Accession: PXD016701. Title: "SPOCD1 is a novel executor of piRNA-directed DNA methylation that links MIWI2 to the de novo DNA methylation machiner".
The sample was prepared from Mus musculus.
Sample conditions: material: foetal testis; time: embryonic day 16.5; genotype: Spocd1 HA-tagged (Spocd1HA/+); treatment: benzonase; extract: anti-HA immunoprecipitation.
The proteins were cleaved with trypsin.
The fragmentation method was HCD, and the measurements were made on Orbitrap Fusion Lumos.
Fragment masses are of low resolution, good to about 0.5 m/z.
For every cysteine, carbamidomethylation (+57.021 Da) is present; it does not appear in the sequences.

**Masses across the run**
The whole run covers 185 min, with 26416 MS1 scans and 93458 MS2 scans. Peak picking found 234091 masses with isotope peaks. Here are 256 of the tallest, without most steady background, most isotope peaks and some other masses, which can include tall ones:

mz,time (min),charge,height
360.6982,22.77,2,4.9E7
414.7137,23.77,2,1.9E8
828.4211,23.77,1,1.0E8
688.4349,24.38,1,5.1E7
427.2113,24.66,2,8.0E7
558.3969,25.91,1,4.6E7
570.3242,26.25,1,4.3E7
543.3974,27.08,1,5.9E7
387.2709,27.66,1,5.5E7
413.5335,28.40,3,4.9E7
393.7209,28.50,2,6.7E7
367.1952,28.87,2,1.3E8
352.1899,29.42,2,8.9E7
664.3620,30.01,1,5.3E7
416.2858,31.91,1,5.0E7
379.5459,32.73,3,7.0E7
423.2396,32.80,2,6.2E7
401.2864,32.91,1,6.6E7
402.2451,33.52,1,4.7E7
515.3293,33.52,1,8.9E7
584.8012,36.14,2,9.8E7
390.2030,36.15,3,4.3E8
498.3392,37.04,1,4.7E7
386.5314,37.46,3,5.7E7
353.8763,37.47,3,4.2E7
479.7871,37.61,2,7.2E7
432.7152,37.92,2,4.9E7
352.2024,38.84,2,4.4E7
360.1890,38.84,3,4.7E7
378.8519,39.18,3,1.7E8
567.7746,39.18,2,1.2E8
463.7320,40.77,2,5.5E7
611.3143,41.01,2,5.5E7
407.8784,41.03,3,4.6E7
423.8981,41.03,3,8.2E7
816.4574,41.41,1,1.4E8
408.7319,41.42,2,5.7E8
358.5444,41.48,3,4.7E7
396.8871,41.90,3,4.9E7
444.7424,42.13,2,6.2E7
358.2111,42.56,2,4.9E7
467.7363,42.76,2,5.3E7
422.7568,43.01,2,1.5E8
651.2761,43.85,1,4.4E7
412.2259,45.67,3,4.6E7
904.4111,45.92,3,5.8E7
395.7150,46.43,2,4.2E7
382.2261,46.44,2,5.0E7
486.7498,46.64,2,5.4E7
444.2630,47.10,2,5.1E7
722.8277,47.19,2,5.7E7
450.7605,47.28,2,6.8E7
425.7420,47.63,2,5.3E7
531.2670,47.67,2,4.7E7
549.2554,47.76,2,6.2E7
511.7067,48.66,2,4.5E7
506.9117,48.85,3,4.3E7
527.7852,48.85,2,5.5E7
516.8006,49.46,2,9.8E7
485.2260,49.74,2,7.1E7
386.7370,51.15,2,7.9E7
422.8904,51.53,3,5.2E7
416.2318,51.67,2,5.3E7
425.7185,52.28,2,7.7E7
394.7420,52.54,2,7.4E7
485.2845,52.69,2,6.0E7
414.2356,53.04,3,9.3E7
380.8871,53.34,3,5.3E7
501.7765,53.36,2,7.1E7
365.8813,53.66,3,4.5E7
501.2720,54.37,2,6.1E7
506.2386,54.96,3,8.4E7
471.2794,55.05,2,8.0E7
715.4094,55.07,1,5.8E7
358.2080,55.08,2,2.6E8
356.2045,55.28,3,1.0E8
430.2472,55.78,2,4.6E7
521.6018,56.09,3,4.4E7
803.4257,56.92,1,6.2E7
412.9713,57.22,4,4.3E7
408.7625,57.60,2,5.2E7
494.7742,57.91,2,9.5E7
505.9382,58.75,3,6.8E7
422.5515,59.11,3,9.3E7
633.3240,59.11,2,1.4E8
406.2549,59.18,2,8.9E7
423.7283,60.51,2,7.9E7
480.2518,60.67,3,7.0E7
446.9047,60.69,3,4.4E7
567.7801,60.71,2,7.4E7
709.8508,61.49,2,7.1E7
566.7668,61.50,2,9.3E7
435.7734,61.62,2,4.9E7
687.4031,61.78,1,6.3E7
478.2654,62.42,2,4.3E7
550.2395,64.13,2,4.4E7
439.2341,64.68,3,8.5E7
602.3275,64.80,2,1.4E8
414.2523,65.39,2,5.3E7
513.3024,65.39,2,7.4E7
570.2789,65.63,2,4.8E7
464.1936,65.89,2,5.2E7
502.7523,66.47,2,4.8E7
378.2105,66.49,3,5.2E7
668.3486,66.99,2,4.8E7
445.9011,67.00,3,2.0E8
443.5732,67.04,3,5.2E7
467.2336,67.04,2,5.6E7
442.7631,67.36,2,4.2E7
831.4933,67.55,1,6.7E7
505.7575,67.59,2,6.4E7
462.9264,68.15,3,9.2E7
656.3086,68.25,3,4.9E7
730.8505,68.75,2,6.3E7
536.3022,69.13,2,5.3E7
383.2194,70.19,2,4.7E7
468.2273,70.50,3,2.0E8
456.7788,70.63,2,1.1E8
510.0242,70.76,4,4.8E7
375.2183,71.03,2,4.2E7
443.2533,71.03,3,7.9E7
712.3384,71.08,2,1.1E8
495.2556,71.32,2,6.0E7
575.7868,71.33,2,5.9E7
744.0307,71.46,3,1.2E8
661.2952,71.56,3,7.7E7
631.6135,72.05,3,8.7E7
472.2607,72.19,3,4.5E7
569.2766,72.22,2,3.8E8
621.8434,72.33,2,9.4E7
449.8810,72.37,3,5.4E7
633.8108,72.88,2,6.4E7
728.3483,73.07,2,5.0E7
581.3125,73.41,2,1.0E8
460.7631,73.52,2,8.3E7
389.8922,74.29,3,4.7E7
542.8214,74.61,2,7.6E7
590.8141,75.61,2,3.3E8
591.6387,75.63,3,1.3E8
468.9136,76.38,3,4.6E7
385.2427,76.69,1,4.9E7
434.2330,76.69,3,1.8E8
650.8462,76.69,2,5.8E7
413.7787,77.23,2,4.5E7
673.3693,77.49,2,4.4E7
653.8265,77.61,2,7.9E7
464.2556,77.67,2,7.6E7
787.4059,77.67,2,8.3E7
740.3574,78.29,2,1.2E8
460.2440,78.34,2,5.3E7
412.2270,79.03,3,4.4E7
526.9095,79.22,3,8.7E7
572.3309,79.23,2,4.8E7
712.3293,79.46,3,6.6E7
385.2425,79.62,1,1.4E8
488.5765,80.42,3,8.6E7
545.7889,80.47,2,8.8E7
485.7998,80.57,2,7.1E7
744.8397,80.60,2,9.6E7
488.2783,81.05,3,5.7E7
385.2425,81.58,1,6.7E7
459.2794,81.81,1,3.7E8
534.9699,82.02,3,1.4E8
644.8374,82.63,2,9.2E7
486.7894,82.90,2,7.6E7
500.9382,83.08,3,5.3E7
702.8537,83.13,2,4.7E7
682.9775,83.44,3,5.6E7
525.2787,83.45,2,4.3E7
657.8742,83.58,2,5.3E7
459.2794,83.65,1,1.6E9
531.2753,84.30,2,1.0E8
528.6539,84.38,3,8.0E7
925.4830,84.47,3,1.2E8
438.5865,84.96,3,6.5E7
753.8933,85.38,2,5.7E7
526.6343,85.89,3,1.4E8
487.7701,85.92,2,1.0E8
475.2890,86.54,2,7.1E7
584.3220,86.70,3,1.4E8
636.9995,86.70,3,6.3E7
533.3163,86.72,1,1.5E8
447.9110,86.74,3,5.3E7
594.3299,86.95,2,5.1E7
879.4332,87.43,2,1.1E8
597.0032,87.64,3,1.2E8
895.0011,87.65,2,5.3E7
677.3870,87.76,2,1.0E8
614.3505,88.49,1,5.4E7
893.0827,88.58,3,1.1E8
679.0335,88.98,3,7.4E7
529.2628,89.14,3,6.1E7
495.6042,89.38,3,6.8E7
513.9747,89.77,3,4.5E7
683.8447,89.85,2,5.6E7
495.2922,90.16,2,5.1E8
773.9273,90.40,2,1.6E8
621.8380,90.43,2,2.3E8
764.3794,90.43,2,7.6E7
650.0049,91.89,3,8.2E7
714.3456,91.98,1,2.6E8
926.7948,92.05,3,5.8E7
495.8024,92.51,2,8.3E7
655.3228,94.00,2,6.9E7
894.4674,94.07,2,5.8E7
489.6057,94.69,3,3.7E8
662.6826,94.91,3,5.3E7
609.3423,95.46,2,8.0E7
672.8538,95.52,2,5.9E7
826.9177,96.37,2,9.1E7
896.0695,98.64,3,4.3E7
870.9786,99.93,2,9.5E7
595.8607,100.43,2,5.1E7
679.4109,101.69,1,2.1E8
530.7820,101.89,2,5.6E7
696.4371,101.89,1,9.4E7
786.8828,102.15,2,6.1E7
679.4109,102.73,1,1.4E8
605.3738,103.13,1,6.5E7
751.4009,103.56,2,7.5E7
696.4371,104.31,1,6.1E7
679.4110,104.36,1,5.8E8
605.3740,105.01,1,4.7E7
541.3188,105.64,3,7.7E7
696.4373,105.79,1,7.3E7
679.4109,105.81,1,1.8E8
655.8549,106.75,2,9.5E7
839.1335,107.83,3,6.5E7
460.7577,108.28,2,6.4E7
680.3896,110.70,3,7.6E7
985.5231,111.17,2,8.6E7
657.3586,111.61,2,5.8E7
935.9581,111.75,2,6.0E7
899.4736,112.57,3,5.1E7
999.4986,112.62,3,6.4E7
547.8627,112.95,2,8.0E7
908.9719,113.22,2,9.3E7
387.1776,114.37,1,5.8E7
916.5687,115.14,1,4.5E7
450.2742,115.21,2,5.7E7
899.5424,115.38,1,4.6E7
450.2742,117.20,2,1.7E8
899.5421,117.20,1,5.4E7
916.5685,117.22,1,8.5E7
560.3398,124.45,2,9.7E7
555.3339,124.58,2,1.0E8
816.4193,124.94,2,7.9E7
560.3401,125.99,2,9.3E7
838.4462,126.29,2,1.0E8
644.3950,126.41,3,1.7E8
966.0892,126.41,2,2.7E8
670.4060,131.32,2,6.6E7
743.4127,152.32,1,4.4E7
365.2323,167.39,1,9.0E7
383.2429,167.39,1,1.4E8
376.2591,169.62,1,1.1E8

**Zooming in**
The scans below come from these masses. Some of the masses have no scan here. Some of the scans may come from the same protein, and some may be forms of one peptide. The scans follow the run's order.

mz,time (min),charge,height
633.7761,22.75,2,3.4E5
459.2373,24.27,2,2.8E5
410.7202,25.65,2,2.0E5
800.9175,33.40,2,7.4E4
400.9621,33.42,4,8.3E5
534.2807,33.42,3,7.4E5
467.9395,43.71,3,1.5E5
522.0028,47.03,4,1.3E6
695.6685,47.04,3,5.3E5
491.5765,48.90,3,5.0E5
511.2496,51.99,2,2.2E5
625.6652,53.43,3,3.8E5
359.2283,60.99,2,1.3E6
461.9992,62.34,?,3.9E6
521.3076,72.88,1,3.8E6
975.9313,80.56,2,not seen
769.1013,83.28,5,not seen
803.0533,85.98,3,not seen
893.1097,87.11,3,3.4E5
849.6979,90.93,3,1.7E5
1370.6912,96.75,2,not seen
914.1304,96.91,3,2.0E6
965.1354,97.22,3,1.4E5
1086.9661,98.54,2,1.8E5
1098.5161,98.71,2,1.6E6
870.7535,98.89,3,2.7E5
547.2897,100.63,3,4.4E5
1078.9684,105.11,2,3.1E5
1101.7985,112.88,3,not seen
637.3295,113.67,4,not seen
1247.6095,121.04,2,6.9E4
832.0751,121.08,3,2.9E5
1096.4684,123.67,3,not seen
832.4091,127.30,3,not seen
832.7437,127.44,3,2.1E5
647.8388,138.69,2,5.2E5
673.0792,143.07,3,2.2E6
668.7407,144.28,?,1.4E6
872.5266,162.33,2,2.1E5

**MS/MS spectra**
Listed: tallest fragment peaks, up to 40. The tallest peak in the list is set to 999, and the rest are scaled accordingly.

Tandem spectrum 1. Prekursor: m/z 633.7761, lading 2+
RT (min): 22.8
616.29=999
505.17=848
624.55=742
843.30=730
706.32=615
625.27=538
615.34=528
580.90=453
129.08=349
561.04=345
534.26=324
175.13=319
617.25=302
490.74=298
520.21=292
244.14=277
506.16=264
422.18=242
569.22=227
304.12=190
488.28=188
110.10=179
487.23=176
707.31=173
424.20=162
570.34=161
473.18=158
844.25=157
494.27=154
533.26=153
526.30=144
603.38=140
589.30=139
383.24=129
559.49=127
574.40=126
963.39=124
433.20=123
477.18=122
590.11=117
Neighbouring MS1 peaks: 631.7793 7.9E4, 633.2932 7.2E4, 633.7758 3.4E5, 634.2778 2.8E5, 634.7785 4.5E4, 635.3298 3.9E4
Interpreted peaks: 110.10 (imm(H)), 175.13 (y(1)), 304.12 (y(2)), 422.18 (y(7)++), 424.20 (b(4)), 433.20 (y(3)), 490.74 (y(8)++), 533.26 (a(5)), 534.26 (y(9)++), 589.30 (y(10)-H2O++), 624.55 (precursor-H2O++), 706.32 (y(6)), 707.31 (y(6) isotope), 843.30 (y(7)), 844.25 (y(7) isotope), 963.39 (b(9))
Plausible peptides:
* AQSHHGSEEER: confident

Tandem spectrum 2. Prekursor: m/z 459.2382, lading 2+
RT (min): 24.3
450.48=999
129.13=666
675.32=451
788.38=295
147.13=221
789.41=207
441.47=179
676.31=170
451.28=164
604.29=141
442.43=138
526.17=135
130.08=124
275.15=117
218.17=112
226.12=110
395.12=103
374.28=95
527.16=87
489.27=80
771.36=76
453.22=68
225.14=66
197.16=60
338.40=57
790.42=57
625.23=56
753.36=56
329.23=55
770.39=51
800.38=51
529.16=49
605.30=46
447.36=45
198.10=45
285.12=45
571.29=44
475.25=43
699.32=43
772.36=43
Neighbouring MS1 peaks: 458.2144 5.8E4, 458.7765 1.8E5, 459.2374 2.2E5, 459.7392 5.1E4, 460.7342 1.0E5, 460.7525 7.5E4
Interpreted peaks: 129.13 (y(1)-H2O), 147.13 (y(1)), 225.14 (b(2)-H2O), 226.12 (b(2)-NH3), 275.15 (y(2)), 338.40 (y(6)++), 374.28 (y(3)), 395.12 (y(7)++), 450.48 (precursor-H2O++), 489.27 (y(4)), 526.17 (b(5)-H2O), 604.29 (y(5)), 605.30 (y(5) isotope), 625.23 (b(6)-H2O), 675.32 (y(6)), 676.31 (y(6) isotope), 753.36 (b(7)-H2O), 789.41 (y(7)), 790.42 (y(7) isotope)
Plausible peptides:
* QNADDVKK: confident

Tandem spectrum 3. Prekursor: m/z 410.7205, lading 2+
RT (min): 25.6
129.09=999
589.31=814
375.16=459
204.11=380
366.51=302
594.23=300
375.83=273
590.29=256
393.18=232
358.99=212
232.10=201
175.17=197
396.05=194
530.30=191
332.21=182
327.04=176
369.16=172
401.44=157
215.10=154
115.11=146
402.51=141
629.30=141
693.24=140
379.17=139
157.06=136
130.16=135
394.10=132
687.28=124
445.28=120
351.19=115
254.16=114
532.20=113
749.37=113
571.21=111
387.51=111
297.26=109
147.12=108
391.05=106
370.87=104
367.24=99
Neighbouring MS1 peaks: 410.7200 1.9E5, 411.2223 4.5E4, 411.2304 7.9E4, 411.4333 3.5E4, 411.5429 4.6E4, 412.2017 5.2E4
Interpreted peaks: 129.09 (y(1)-H2O), 147.12 (y(1)), 204.11 (y(2)), 232.10 (b(2)), 332.21 (y(3)), 375.16 (y(7)++), 445.28 (y(4)), 532.20 (y(5)), 589.31 (y(6)), 590.29 (y(6) isotope), 749.37 (y(7))
Plausible peptides:
* ACGSLKGK: confident

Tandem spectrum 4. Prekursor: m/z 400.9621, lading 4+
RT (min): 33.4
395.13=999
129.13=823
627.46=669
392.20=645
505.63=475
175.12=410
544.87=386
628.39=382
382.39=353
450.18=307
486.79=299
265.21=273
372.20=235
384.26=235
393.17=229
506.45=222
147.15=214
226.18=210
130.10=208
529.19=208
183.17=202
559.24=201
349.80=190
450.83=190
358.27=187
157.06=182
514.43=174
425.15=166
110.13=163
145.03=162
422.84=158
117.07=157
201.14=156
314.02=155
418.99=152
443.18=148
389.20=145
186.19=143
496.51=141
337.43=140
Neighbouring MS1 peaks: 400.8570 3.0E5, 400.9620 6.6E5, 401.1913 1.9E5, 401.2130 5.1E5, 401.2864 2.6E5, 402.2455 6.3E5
Interpreted peaks: 117.07 (a(2)), 129.13 (y(1)-H2O), 145.03 (b(2)), 147.15 (y(1)), 372.20 (y(3)), 395.13 (b(9)++), 443.18 (y(4) or b(6)-H2O), 450.18 (y(9)++), 514.43 (y(10)++), 627.46 (y(6))
Plausible peptides:
* GSSDGGLQSGKPSAPKK: confident

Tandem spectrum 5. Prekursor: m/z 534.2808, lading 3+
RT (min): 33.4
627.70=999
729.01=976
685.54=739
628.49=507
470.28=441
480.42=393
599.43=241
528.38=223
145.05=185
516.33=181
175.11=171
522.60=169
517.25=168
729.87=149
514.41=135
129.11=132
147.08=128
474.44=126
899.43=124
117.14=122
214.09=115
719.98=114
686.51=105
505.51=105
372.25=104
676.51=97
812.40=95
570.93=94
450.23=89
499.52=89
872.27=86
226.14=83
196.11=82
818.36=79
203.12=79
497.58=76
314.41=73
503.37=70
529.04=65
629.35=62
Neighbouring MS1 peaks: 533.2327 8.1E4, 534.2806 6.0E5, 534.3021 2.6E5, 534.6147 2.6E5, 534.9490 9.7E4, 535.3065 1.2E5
The same neutral mass as scan 4, at another charge and at about the same time. The peaks in common include scan 4's b(2), y(1), y(3), y(9)++ and y(10)++.
Interpreted peaks: 117.14 (a(2)), 129.11 (y(1)-H2O), 145.05 (b(2)), 147.08 (y(1)), 214.09 (b(3)-H2O), 314.41 (y(6)++), 372.25 (y(3)), 450.23 (y(9)++), 505.51 (y(10)-H2O++), 514.41 (y(10)++), 528.38 (precursor-H2O+++), 570.93 (y(11)++ or b(13)-H2O++), 599.43 (y(12)++), 627.70 (y(13)++), 676.51 (y(14)-H2O++), 685.54 (y(14)++), 729.01 (y(15)++), 812.40 (y(8)), 818.36 (a(10)), 899.43 (y(9))
Plausible peptides:
* GSSDGGLQSGKPSAPKK: confident

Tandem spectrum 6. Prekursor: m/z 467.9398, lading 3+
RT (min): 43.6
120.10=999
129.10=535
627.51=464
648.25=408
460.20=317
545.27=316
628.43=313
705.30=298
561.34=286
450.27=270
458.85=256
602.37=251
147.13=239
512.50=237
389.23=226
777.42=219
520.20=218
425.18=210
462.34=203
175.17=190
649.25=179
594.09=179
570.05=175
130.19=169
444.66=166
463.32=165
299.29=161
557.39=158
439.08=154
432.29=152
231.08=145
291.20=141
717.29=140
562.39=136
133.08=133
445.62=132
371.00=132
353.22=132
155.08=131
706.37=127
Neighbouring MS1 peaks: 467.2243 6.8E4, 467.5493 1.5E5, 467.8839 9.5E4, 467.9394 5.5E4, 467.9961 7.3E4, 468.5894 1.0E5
Interpreted peaks: 129.10 (b(2)++), 175.17 (y(1)), 389.23 (y(3) or y(7)++), 460.20 (y(4)), 512.50 (b(5)), 561.34 (y(5)), 562.39 (y(5) isotope), 648.25 (y(6)), 649.25 (y(6) isotope), 777.42 (y(7))
Plausible peptides:
* KKTPGLESTATIR: confident

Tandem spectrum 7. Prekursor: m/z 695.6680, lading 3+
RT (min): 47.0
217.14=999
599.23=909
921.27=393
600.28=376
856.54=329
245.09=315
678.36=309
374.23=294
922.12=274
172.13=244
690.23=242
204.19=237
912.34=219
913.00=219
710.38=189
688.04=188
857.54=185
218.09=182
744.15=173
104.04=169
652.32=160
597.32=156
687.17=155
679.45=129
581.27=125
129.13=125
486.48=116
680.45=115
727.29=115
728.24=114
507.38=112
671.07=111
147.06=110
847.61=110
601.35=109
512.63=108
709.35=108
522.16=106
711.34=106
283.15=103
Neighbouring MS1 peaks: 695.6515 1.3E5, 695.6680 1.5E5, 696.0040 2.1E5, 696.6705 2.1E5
Interpreted peaks: 104.04 (imm(M)), 129.13 (y(1)-H2O), 147.06 (y(1)), 204.19 (y(2)), 217.14 (a(2)), 245.09 (b(2)), 374.23 (y(4) or b(3)), 581.27 (y(6)-H2O), 599.23 (y(6)), 600.28 (y(6) isotope), 652.32 (y(18)+++), 709.35 (y(7)-H2O), 710.38 (y(7)-NH3), 711.34 (y(7)-NH3 isotope), 727.29 (y(7)), 744.15 (b(13)++), 847.61 (b(15)-H2O++ or y(16)-H2O++), 921.27 (y(17)++)
Plausible peptides:
* MLEEKDHSASTEQPQGLGK: confident

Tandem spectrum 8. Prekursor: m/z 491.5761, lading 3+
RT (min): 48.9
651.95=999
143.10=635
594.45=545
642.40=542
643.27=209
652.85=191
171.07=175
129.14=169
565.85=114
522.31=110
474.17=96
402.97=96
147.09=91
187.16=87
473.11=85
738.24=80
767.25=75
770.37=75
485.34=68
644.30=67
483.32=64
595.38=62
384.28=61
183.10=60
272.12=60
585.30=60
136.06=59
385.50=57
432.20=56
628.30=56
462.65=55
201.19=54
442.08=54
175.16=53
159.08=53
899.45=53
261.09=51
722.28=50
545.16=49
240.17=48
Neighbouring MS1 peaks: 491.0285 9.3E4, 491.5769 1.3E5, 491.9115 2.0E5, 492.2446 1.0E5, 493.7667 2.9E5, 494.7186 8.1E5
Interpreted peaks: 143.10 (a(2)), 171.07 (b(2)), 175.16 (y(1)), 272.12 (y(2)), 432.20 (y(3)), 522.31 (y(9)++), 545.16 (y(4)), 565.85 (y(10)++), 585.30 (y(11)-H2O++), 594.45 (y(11)++), 642.40 (y(5)), 643.27 (y(5) isotope), 651.95 (y(12)++), 770.37 (y(6)), 899.45 (y(7))
Plausible peptides:
* GLDGSGSEKPLCPR: confident

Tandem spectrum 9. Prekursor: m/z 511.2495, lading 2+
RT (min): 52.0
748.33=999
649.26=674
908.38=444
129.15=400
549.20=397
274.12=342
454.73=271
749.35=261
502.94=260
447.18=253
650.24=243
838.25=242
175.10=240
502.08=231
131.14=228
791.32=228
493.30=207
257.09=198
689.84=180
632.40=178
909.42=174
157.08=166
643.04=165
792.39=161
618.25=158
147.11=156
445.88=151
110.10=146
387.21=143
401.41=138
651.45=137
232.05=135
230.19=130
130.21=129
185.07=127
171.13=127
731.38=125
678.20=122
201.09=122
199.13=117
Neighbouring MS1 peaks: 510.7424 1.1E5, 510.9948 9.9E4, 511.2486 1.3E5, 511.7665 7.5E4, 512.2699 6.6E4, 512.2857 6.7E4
Interpreted peaks: 157.08 (y(1)-H2O), 175.10 (y(1)), 257.09 (y(2)-NH3 or b(2)-NH3), 274.12 (y(2) or b(2)), 454.73 (y(7)++), 502.08 (precursor-H2O++), 649.26 (y(5)), 650.24 (y(5) isotope), 731.38 (y(6)-NH3), 748.33 (y(6)), 749.35 (y(6) isotope), 908.38 (y(7)), 909.42 (y(7) isotope)
Plausible peptides:
* ICVCNTVR: confident

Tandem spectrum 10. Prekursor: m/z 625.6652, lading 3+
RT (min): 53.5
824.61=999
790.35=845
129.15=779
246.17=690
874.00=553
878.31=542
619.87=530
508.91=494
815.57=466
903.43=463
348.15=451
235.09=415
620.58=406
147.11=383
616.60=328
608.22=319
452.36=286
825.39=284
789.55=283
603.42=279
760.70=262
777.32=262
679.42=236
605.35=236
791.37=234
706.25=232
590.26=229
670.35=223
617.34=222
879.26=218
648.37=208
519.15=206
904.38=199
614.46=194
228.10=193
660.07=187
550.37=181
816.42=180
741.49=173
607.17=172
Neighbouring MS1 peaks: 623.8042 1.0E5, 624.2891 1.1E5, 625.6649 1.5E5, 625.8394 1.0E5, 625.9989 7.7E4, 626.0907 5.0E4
Interpreted peaks: 228.10 (b(2) or y(2)-H2O), 246.17 (y(2)), 519.15 (y(5)), 603.42 (y(11)++), 605.35 (b(11)-H2O++), 614.46 (b(11)++), 619.87 (precursor-H2O+++), 648.37 (y(6)), 660.07 (y(12)++), 670.35 (b(6)), 741.49 (b(7)), 777.32 (y(7)), 815.57 (b(15)++), 824.61 (y(15)++), 874.00 (y(16)++), 878.31 (y(8)), 879.26 (y(8) isotope)
Plausible peptides:
* KVESLIAQKTEESADAR: confident

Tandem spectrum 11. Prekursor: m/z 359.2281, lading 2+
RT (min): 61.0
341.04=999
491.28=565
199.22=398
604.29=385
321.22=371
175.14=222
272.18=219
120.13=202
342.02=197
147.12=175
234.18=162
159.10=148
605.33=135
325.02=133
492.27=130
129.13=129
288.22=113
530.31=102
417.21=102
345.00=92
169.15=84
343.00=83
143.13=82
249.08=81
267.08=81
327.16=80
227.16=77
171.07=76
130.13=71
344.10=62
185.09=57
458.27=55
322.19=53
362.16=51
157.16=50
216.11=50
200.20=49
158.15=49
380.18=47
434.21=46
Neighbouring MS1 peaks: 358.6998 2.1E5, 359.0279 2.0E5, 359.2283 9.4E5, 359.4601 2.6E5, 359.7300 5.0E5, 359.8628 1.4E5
Interpreted peaks: 129.13 (y(1)-H2O), 147.12 (y(1)), 199.22 (a(2)), 216.11 (y(2)-H2O), 227.16 (b(2)), 234.18 (y(2)), 321.22 (y(3)), 417.21 (y(4)-NH3), 434.21 (y(4)), 491.28 (y(5)), 492.27 (y(5) isotope), 604.29 (y(6)), 605.33 (y(6) isotope)
Plausible peptides:
* ILGISSK: confident

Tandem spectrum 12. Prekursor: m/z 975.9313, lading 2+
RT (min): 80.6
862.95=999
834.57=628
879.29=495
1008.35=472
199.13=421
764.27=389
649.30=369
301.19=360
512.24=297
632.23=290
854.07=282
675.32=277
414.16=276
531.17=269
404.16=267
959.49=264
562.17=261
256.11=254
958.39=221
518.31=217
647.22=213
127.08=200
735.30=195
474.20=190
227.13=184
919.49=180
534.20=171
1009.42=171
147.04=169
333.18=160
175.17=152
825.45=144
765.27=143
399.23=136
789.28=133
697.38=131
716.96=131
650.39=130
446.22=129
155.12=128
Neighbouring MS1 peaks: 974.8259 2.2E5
Interpreted peaks: 175.17 (y(1)), 199.13 (a(2)), 227.13 (b(2)), 256.11 (a(3)), 333.18 (y(3)), 404.16 (y(4)), 518.31 (y(5)), 632.23 (y(6)-NH3), 649.30 (y(6)), 650.39 (y(6) isotope), 735.30 (y(13)++), 764.27 (y(7)), 765.27 (y(7) isotope), 825.45 (y(15)-H2O++), 834.57 (y(15)++), 862.95 (y(16)++), 879.29 (y(8)), 919.49 (y(17)++), 1008.35 (y(9)), 1009.42 (y(9) isotope)
Plausible peptides:
* LIGPTCDSVEDDMNASAR: confident

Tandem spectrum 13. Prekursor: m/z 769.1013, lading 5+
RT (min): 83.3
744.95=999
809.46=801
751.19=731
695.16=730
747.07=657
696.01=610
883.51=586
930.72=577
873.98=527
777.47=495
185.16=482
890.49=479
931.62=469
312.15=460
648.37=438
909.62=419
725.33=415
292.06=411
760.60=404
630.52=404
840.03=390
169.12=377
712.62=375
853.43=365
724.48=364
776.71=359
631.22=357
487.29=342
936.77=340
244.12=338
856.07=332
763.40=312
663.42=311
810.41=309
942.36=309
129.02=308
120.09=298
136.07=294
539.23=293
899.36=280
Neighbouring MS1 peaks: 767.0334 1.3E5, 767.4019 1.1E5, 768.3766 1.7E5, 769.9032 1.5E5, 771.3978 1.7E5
Interpreted peaks: 120.09 (imm(F)), 136.07 (imm(Y)), 856.07 (b(15)++)
Plausible peptides:
* GNCFCYGHASECAPVDGVNEEVEGMVHGHCM[Oxidation]CR: leaning
* GNCFCYGHASECAPVDGVNEEVEGM[Oxidation]VHGHCMCR: doubtful
The peaks do not settle the modification site.

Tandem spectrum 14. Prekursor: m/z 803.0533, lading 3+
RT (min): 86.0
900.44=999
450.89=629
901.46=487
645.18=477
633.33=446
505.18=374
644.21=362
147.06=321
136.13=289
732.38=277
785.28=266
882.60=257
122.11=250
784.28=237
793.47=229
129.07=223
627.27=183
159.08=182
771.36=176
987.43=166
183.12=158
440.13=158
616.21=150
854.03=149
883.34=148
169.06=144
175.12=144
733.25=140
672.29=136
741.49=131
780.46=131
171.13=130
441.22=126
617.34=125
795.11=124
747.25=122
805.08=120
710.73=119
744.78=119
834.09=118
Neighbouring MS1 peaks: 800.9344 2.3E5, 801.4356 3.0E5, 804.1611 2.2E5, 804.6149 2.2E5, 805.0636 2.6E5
Interpreted peaks: 122.11 (b(2)++), 136.13 (imm(Y)), 159.08 (imm(W)), 175.12 (y(1)), 440.13 (b(4)-H2O), 450.89 (y(8)++), 505.18 (y(4)), 616.21 (y(5)-NH3 or a(5)), 627.27 (b(5)-NH3), 633.33 (y(5)), 644.21 (b(5)), 710.73 (b(12)++ or y(13)-H2O++), 732.38 (y(6)), 733.25 (y(6) isotope), 785.28 (y(7)-H2O), 834.09 (y(15)++), 882.60 (y(16)++), 883.34 (y(8)-NH3), 900.44 (y(8)), 901.46 (y(8) isotope), 987.43 (y(9))
Plausible peptides:
* NKNTWPLDNSYSSPAVQGCLR: confident

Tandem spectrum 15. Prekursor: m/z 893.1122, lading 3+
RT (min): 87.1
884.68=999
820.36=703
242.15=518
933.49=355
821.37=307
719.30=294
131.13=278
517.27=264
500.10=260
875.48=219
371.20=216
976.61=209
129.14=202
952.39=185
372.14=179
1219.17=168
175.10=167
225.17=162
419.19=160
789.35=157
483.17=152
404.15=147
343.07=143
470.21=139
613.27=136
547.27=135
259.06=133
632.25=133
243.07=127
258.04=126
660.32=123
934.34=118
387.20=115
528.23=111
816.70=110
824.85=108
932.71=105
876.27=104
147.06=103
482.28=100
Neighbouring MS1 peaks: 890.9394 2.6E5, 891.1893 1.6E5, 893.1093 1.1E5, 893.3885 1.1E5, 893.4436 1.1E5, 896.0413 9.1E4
Interpreted peaks: 175.10 (y(1)), 225.17 (b(2)-NH3), 242.15 (b(2)), 258.04 (y(2)-H2O), 259.06 (y(2)-NH3 or y(4)++), 343.07 (a(3)), 371.20 (b(3)), 387.20 (y(3)-NH3), 404.15 (y(3)), 482.28 (b(4)-H2O), 483.17 (b(4)-NH3), 500.10 (b(4)), 517.27 (y(4)), 613.27 (b(5)), 632.25 (y(5)), 719.30 (y(6)), 820.36 (y(7)), 821.37 (y(7) isotope), 824.85 (y(14)++), 932.71 (y(16)++), 933.49 (y(8)), 934.34 (y(8) isotope), 976.61 (y(17)++)
Plausible peptides:
* LQEEIISSEKQEENSLTSDLQTR: confident

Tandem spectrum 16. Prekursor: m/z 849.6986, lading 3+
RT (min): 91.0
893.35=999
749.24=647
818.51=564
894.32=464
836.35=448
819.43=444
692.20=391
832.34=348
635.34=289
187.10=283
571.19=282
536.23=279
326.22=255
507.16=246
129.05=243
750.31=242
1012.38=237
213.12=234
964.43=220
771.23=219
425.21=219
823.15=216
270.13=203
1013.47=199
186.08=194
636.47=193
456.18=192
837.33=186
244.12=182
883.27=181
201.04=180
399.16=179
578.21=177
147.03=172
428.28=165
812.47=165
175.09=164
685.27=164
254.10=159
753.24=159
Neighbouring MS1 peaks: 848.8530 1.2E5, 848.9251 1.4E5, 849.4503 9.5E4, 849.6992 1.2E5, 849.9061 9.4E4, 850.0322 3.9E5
Interpreted peaks: 175.09 (y(1)), 254.10 (y(4)++), 270.13 (b(3)), 456.18 (b(4)), 507.16 (y(4)), 571.19 (b(5)), 578.21 (y(5)), 635.34 (y(6)), 692.20 (y(7)), 749.24 (y(8)), 750.31 (y(8) isotope), 753.24 (b(7)-H2O), 771.23 (b(7)), 836.35 (y(9)), 837.33 (y(9) isotope), 893.35 (y(10)), 894.32 (y(10) isotope), 964.43 (y(11))
Plausible peptides:
* DGPWDAEAEVAAGEGAGAGSGGGATACR: fairly confident

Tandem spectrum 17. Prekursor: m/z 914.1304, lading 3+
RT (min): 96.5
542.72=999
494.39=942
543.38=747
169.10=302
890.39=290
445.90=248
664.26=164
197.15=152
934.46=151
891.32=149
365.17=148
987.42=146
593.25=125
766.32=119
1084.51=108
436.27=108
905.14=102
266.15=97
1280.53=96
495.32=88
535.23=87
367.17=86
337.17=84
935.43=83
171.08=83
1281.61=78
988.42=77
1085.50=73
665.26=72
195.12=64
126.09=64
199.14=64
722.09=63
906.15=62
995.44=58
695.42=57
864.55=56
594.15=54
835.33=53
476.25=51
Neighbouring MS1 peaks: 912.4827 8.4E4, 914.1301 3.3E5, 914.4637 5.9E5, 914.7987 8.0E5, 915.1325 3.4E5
Interpreted peaks: 169.10 (a(2)), 197.15 (b(2)), 266.15 (a(3)), 445.90 (y(8)++), 494.39 (y(9)++), 535.23 (b(5)), 542.72 (y(10)++), 593.25 (y(5)), 594.15 (y(5) isotope), 664.26 (y(6)), 665.26 (y(6) isotope), 695.42 (b(14)++), 722.09 (b(15)-H2O++), 766.32 (b(8)), 835.33 (a(9)), 890.39 (y(8)), 891.32 (y(8) isotope), 934.46 (b(10)), 935.43 (b(10) isotope), 987.42 (y(9)), 988.42 (y(9) isotope), 1084.51 (y(10)), 1085.50 (y(10) isotope), 1280.53 (y(12)), 1281.61 (y(12) isotope)
Plausible peptides:
* VPPLQSSGPACPTPAPVPPPEAPSSFR: fairly confident

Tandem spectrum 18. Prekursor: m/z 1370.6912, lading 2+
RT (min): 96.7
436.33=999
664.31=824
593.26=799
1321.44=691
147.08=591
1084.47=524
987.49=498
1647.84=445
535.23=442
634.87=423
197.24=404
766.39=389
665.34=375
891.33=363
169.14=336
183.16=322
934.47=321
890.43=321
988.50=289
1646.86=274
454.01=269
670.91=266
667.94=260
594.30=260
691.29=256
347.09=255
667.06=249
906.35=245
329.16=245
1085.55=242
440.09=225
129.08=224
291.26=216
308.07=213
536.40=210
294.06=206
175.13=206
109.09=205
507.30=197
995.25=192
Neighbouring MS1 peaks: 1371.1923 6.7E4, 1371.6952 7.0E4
Same neutral mass as scan 17, at another charge and at about the same time. Recurring here: that scan's b(5), b(8), b(10), y(5), y(6), y(8), y(9) and y(10).
Interpreted peaks: 169.14 (a(2)), 175.13 (y(1)), 197.24 (b(2)), 294.06 (b(3)), 507.30 (a(5)), 535.23 (b(5)), 536.40 (b(5) isotope), 593.26 (y(5)), 664.31 (y(6)), 665.34 (y(6) isotope), 691.29 (b(7)-H2O), 766.39 (b(8)), 890.43 (y(8)), 906.35 (a(10)), 934.47 (b(10)), 987.49 (y(9)), 988.50 (y(9) isotope), 1084.47 (y(10)), 1085.55 (y(10) isotope), 1321.44 (y(26)++), 1646.86 (y(16))
Plausible peptides:
* VPPLQSSGPACPTPAPVPPPEAPSSFR: confident

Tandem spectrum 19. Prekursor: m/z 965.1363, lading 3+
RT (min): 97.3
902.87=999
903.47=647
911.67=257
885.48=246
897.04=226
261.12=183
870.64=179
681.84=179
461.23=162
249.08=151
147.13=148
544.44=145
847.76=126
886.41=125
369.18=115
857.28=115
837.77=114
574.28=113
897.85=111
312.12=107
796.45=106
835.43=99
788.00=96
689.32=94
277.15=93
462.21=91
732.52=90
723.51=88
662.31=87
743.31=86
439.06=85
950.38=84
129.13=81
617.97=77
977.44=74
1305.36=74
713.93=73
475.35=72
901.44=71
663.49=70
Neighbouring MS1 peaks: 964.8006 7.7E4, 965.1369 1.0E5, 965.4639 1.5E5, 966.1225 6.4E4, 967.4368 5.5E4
Interpreted peaks: 129.13 (y(1)-H2O), 147.13 (y(1)), 261.12 (y(2)), 461.23 (y(4)), 574.28 (y(5)), 689.32 (y(6)), 870.64 (y(23)+++ or y(15)-NH3++), 885.48 (y(8)), 886.41 (y(8) isotope), 902.87 (y(24)+++), 1305.36 (y(23)++)
Plausible peptides:
* GEPPEDSLPVDHFQTQTEPVDLSINK with an M+1 precursor: fairly confident

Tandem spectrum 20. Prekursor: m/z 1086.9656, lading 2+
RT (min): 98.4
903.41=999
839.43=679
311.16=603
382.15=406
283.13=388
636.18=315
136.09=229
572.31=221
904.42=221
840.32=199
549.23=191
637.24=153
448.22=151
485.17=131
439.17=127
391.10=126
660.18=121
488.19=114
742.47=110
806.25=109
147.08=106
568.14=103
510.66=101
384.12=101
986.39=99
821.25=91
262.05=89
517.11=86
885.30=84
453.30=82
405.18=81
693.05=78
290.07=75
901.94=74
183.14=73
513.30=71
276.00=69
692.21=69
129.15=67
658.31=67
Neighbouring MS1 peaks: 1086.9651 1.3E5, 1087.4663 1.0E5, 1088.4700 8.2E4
Interpreted peaks: 129.15 (y(1)-H2O), 147.08 (y(1)), 276.00 (y(2)-H2O), 283.13 (a(2)), 311.16 (b(2)), 382.15 (b(3)), 391.10 (y(3)), 448.22 (y(4)), 517.11 (a(4)), 549.23 (y(5)), 636.18 (y(6)), 637.24 (y(6) isotope), 660.18 (b(5)), 806.25 (y(8)), 903.41 (y(9)), 904.42 (y(9) isotope)
Plausible peptides:
* YFAYDCESSFPGISTGPM[Oxidation]K: confident

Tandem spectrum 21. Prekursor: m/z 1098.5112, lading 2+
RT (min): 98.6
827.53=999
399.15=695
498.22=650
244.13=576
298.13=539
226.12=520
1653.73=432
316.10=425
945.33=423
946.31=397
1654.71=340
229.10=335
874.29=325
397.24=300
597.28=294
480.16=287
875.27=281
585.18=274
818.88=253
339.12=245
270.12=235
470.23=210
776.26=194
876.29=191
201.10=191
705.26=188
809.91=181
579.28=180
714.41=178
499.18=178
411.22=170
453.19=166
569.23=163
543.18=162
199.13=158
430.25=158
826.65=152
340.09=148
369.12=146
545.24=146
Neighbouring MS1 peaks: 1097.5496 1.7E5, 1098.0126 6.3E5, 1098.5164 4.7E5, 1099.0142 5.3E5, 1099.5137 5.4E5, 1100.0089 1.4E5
Interpreted peaks: 201.10 (a(2)), 229.10 (b(2)), 244.13 (y(2)-H2O), 298.13 (b(3)-H2O), 316.10 (b(3)), 411.22 (b(4)-H2O), 543.18 (b(5)), 585.18 (y(4)), 714.41 (y(5)), 827.53 (y(13)++), 874.29 (y(6)), 945.33 (y(7)), 1653.73 (y(13)), 1654.71 (y(13) isotope)
Plausible peptides:
* LDSLNPQLQ[Deamidated]QLACECYSR: doubtful
* LDSLNPQLQQ[Deamidated]LACECYSR: doubtful
* LDSLNPQ[Deamidated]LQQLACECYSR: doubtful
* LDSLNPQLQQLACECYSR with an M+1 precursor: doubtful

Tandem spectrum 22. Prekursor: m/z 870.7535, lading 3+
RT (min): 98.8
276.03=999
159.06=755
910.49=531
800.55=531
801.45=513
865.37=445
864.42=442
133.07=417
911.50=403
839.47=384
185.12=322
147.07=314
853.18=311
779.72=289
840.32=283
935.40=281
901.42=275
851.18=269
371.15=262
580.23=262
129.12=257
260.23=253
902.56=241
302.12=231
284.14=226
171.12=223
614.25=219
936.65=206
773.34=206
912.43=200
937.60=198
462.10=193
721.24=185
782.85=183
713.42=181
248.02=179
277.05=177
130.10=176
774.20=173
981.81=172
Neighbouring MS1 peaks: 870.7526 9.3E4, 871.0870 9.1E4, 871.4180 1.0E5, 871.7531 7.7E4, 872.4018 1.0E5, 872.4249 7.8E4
Interpreted peaks: 129.12 (y(1)-H2O), 147.07 (y(1)), 159.06 (imm(W)), 248.02 (a(2)), 260.23 (y(2)), 276.03 (b(2)), 462.10 (b(3)), 800.55 (b(13)++), 851.18 (b(14)++), 901.42 (y(16)++), 910.49 (y(8))
Plausible peptides:
* DCWSTCSLSHDIHTPINVQVLK: fairly confident

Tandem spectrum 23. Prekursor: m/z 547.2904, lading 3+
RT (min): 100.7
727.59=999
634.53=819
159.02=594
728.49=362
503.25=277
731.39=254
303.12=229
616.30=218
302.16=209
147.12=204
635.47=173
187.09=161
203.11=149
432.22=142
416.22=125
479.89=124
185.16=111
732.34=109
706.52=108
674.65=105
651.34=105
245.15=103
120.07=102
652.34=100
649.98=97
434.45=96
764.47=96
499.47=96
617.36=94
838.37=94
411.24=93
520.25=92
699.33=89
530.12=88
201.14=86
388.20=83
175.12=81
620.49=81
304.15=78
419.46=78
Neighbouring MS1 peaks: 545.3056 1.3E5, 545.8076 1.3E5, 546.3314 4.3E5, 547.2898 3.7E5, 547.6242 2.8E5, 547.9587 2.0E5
Interpreted peaks: 159.02 (imm(W)), 175.12 (y(1)), 187.09 (b(2)), 432.22 (y(3)), 503.25 (y(4)), 616.30 (y(5)), 617.36 (y(5) isotope), 634.53 (y(11)++), 699.33 (b(6)), 727.59 (y(12)++), 731.39 (y(6)), 732.34 (y(6) isotope)
Plausible peptides:
* DAWGRLPLDLAQER: confident

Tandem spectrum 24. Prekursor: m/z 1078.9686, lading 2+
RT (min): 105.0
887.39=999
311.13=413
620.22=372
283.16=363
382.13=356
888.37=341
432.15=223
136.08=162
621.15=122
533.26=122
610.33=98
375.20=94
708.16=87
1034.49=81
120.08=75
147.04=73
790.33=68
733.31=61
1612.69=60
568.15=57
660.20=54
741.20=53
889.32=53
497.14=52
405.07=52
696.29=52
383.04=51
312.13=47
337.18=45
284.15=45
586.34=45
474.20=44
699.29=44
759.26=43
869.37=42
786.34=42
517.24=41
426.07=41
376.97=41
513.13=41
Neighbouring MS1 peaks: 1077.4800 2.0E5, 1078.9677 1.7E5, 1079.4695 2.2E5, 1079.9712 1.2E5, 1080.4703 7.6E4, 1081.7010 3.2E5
Relative to scan 20, the neutral mass is about 15.99 Da lighter. The peaks in common include that scan's b(2), b(3), b(5) and y(1). Shifted by that mass: scan 20's y(3) to 375.20, y(4) to 432.15, y(5) to 533.26, y(6) to 620.22, y(8) to 790.33.
Interpreted peaks: 120.08 (imm(F)), 147.04 (y(1)), 283.16 (a(2)), 311.13 (b(2)), 375.20 (y(3)), 382.13 (b(3)), 383.04 (b(3) isotope), 432.15 (y(4)), 517.24 (a(4)), 533.26 (y(5)), 620.22 (y(6)), 621.15 (y(6) isotope), 660.20 (b(5)), 733.31 (y(7)), 790.33 (y(8)), 869.37 (y(9)-H2O), 887.39 (y(9)), 888.37 (y(9) isotope), 1034.49 (y(10)), 1612.69 (y(15))
Plausible peptides:
* YFAYDCESSFPGISTGPMK: confident

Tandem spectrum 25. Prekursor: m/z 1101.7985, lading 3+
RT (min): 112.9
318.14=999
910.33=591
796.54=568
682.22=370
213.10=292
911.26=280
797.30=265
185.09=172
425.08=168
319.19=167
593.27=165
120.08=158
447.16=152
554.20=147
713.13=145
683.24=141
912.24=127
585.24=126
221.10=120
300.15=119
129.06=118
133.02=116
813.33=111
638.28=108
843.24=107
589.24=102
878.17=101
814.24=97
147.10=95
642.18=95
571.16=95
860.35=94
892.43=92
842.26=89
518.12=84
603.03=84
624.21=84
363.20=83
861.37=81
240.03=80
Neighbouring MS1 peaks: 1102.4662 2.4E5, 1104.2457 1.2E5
Interpreted peaks: 120.08 (imm(F)), 221.10 (y(2)), 240.03 (b(2)-H2O), 300.15 (y(3)-H2O), 318.14 (y(3)), 447.16 (y(4)), 571.16 (b(5)-H2O), 589.24 (b(5)), 642.18 (b(6)-H2O), 796.54 (y(15)++), 813.33 (y(8)), 860.35 (b(8)-H2O), 878.17 (b(8)), 892.43 (y(9)-H2O), 910.33 (y(9)), 911.26 (y(9) isotope)
Plausible peptides:
* EQDDTAAM[Oxidation]LADFIDCPPDDEKPPPATEPDS: fairly confident

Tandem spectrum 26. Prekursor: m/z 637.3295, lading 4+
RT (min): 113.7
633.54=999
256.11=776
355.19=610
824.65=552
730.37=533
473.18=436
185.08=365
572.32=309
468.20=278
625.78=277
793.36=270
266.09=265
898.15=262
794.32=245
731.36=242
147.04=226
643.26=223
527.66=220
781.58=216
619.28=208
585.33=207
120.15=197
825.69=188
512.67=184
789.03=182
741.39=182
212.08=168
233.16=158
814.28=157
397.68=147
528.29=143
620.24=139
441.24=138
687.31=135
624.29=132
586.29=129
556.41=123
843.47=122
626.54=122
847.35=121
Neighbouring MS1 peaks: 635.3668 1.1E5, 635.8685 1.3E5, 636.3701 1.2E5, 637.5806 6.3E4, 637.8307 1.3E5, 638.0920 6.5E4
Interpreted peaks: 185.08 (b(2)), 256.11 (b(3)), 355.19 (b(4)), 468.20 (b(5)), 473.18 (y(5)), 556.41 (y(13)++), 572.32 (y(6)), 624.29 (y(15)-H2O++), 633.54 (y(15)++), 643.26 (y(7)), 730.37 (y(8)), 731.36 (y(8) isotope), 781.58 (y(19)++), 843.47 (y(9))
Plausible peptides:
* [Acetyl]-AAAVLSGASAGSPAGAPGGPGGLSAVGSGPR: fairly confident

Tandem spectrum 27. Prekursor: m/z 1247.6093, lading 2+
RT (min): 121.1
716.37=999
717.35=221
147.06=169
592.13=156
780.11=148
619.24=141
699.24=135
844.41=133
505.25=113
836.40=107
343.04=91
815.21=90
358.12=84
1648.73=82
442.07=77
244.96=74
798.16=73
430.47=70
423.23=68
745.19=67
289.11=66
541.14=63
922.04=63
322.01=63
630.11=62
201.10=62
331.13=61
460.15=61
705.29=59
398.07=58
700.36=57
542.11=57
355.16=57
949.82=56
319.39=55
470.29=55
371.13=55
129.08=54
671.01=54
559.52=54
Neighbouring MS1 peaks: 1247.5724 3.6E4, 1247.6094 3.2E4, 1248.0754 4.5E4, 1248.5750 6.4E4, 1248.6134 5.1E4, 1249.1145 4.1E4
Interpreted peaks: 201.10 (b(2)), 322.01 (y(2)), 343.04 (b(3)-H2O), 423.23 (y(3)), 505.25 (y(4)-NH3), 619.24 (y(5)), 699.24 (y(6)-NH3), 700.36 (y(6)-NH3 isotope), 705.29 (a(6)), 716.37 (y(6)), 717.35 (y(6) isotope), 844.41 (y(7)), 1648.73 (y(14))
Plausible peptides:
* LSCQPM[Oxidation]LSVDDFQLQPPVTFR: fairly confident

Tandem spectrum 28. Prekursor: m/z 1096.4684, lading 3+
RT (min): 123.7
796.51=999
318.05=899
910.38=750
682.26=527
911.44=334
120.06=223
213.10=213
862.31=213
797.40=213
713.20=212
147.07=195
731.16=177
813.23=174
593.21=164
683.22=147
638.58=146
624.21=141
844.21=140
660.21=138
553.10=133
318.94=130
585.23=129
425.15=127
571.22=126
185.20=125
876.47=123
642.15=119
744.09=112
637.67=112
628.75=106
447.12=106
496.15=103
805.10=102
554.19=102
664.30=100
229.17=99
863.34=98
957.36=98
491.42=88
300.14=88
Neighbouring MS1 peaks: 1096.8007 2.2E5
Relative to scan 25, this peptide measures about 15.99 Da lighter. The peaks in common include scan 25's y(3), y(4), y(8), y(9) and y(15)++. Shifted by that mass: that scan's b(8) to 862.31.
Interpreted peaks: 120.06 (imm(F)), 300.14 (y(3)-H2O), 318.05 (y(3)), 447.12 (y(4)), 571.22 (b(5)-H2O), 642.15 (b(6)-H2O), 660.21 (b(6)), 713.20 (b(7)-H2O), 731.16 (b(7)), 796.51 (y(15)++), 813.23 (y(8)), 844.21 (b(8)-H2O), 862.31 (b(8)), 863.34 (b(8) isotope), 876.47 (y(16)++), 910.38 (y(9)), 911.44 (y(9) isotope), 957.36 (b(9)-H2O)
Plausible peptides:
* EQDDTAAMLADFIDCPPDDEKPPPATEPDS: fairly confident

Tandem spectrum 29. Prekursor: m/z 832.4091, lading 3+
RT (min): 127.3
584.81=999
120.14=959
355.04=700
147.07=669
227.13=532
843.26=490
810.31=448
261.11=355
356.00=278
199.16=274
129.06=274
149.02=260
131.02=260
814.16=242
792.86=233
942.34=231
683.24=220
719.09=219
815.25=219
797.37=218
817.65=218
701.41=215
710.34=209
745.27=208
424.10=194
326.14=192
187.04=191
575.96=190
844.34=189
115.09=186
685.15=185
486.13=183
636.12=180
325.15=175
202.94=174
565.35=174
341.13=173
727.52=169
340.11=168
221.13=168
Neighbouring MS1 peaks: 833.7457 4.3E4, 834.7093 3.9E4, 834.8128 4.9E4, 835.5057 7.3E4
Interpreted peaks: 120.14 (imm(F)), 129.06 (y(1)-H2O), 131.02 (y(2)++), 147.07 (y(1)), 199.16 (a(2)), 227.13 (b(2)), 261.11 (y(2)), 340.11 (b(3)), 424.10 (y(3)), 584.81 (y(9)++), 683.24 (y(5)), 810.31 (b(7)), 843.26 (y(6)), 844.34 (y(6) isotope), 942.34 (y(7))
Plausible peptides:
* ILLLQNDPCLFPEVCQMYNK: confident

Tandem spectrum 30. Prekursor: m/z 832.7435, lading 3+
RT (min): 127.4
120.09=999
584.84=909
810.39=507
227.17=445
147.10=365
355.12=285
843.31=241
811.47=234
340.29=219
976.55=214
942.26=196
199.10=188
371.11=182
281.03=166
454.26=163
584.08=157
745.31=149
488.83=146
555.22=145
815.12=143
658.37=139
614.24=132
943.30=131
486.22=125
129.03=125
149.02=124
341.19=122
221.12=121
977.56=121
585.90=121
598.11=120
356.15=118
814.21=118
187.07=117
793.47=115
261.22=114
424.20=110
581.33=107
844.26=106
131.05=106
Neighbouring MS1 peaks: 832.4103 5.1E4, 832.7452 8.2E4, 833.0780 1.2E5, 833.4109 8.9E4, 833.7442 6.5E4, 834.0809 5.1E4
Interpreted peaks: 120.09 (imm(F)), 129.03 (y(1)-H2O), 131.05 (y(2)++), 147.10 (y(1)), 199.10 (a(2)), 227.17 (b(2)), 261.22 (y(2)), 340.29 (b(3)), 424.20 (y(3)), 555.22 (y(4)), 581.33 (b(5)), 584.84 (y(9)++), 658.37 (y(10)++), 793.47 (b(7)-NH3), 810.39 (b(7)), 811.47 (b(7) isotope), 843.31 (y(6)), 844.26 (y(6) isotope), 942.26 (y(7)), 943.30 (y(7) isotope)
Plausible peptides:
* ILLLQNDPCLFPEVCQMYNK with an M+1 precursor: confident

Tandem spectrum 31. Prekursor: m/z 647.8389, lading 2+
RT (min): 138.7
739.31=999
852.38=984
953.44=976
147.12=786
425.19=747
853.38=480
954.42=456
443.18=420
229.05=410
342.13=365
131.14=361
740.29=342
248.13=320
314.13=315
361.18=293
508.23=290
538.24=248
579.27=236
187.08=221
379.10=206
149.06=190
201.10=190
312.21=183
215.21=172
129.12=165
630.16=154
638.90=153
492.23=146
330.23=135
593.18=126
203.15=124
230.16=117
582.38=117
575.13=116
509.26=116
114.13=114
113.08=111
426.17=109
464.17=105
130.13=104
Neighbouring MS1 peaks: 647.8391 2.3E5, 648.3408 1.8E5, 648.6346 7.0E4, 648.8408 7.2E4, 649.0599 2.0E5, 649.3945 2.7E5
Interpreted peaks: 114.13 (b(1)), 129.12 (y(1)-H2O), 147.12 (y(1)), 201.10 (a(2)), 229.05 (b(2)), 248.13 (y(2)), 314.13 (a(3)), 342.13 (b(3)), 361.18 (y(3)), 425.19 (b(4)-H2O), 426.17 (b(4)-H2O isotope), 443.18 (b(4)), 508.23 (y(4)), 509.26 (y(4) isotope), 538.24 (b(5)-H2O), 579.27 (y(5)), 582.38 (y(10)-H2O++), 638.90 (precursor-H2O++), 739.31 (y(6)), 740.29 (y(6) isotope), 852.38 (y(7)), 853.38 (y(7) isotope), 953.44 (y(8)), 954.42 (y(8) isotope)
Plausible peptides:
* [Acetyl]-ADLTLCAFLTK: confident

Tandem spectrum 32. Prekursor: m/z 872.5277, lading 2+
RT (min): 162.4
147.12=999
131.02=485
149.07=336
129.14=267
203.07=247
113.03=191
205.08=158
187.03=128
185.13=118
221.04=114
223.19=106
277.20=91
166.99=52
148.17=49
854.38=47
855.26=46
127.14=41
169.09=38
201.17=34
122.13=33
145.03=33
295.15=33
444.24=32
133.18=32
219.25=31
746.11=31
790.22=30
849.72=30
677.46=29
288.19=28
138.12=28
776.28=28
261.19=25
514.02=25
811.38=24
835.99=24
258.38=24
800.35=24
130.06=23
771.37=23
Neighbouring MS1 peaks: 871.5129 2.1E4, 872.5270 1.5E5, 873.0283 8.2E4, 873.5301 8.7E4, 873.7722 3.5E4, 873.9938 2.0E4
Interpreted peaks: no assignments
Plausible peptides: none found

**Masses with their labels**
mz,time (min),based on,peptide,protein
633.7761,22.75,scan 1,AQSHHGSEEER,Pxk
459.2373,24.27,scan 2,QNADDVKK,Lamb1
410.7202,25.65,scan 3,ACGSLKGK,Pelp1
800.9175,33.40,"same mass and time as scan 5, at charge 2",GSSDGGLQSGKPSAPKK,Pelp1
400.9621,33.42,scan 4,GSSDGGLQSGKPSAPKK,Pelp1
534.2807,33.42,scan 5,GSSDGGLQSGKPSAPKK,Pelp1
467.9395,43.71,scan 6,KKTPGLESTATIR,Herc2
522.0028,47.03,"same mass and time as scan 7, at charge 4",MLEEKDHSASTEQPQGLGK,Zc3hav1l
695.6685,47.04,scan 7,MLEEKDHSASTEQPQGLGK,Zc3hav1l
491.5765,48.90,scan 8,GLDGSGSEKPLCPR,Cecr2
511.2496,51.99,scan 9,ICVCNTVR,Ints8
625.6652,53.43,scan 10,KVESLIAQKTEESADAR,Lamb1
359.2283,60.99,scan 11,ILGISSK,Pelp1 (or a close relative)
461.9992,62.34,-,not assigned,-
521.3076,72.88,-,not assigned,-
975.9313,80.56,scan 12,LIGPTCDSVEDDMNASAR,Herc2
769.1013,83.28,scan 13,GNCFCYGHASECAPVDGVNEEVEGMVHGHCM[Oxidation]CR (site uncertain),Lamb1
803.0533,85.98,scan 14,NKNTWPLDNSYSSPAVQGCLR,Cecr2
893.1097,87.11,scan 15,LQEEIISSEKQEENSLTSDLQTR,Cecr2
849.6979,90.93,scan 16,DGPWDAEAEVAAGEGAGAGSGGGATACR,Zc3hav1l
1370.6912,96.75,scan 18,VPPLQSSGPACPTPAPVPPPEAPSSFR,Pelp1
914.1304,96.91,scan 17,VPPLQSSGPACPTPAPVPPPEAPSSFR,Pelp1
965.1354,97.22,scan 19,GEPPEDSLPVDHFQTQTEPVDLSINK with an M+1 precursor,Klf12
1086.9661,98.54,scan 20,YFAYDCESSFPGISTGPM[Oxidation]K,Lamb1
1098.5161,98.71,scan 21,LDSLNPQLQ[Deamidated]QLACECYSR (modification uncertain),Pelp1
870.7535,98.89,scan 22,DCWSTCSLSHDIHTPINVQVLK,Zc3hav1l
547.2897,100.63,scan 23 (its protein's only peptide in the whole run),DAWGRLPLDLAQER,Cdkn2a (rests on one peptide)
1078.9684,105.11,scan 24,YFAYDCESSFPGISTGPMK,Lamb1
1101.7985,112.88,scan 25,EQDDTAAM[Oxidation]LADFIDCPPDDEKPPPATEPDS,Pelp1
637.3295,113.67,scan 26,[Acetyl]-AAAVLSGASAGSPAGAPGGPGGLSAVGSGPR,Pelp1
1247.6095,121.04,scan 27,LSCQPM[Oxidation]LSVDDFQLQPPVTFR,Npm3
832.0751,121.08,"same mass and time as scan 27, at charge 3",LSCQPM[Oxidation]LSVDDFQLQPPVTFR,Npm3
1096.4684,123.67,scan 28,EQDDTAAMLADFIDCPPDDEKPPPATEPDS,Pelp1
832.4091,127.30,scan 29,ILLLQNDPCLFPEVCQMYNK,Zc3hav1l
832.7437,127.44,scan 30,ILLLQNDPCLFPEVCQMYNK with an M+1 precursor,Zc3hav1l
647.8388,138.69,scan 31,[Acetyl]-ADLTLCAFLTK,Zc3hav1l
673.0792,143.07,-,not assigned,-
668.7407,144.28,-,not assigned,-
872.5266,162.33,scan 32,not assigned,-

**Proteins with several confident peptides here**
- Scans 2, 10, 13, 20 and 24: 4 peptides of Laminin subunit beta-1 (Lamb1, P02469). These scans cover residues 165-183, 269-301, 1681-1688 and 1700-1716 of its 1786 residues.
- Scans 3, 4, 5, 11, 17, 18, 21, 25, 26 and 28: 7 peptides of Proline-, glutamic acid- and leucine-rich protein 1 (Pelp1, Q9DBD5). These scans cover residues 2-32, 209-216, 225-242, 349-355, 481-497, 636-662 and 1094-1123 of its 1123 residues. 1 of the peptides could also come from a close relative.
- Scans 6 and 12: 2 peptides of E3 ubiquitin-protein ligase HERC2 (Herc2, Q4U2R1). These scans cover residues 1821-1838 and 2947-2959 of its 4836 residues.
- Scans 7, 16, 22, 29, 30 and 31: 5 peptides of Zinc finger CCCH-type antiviral protein 1-like (Zc3hav1l, Q8BFR1). These scans cover residues 2-12, 58-85, 124-145, 159-178 and 254-272 of its 296 residues.
- Scans 8, 14 and 15: 3 peptides of Chromatin remodeling regulator CECR2 (Cecr2, E9Q2Z1). These scans cover residues 210-232, 1010-1030 and 1059-1072 of its 1453 residues.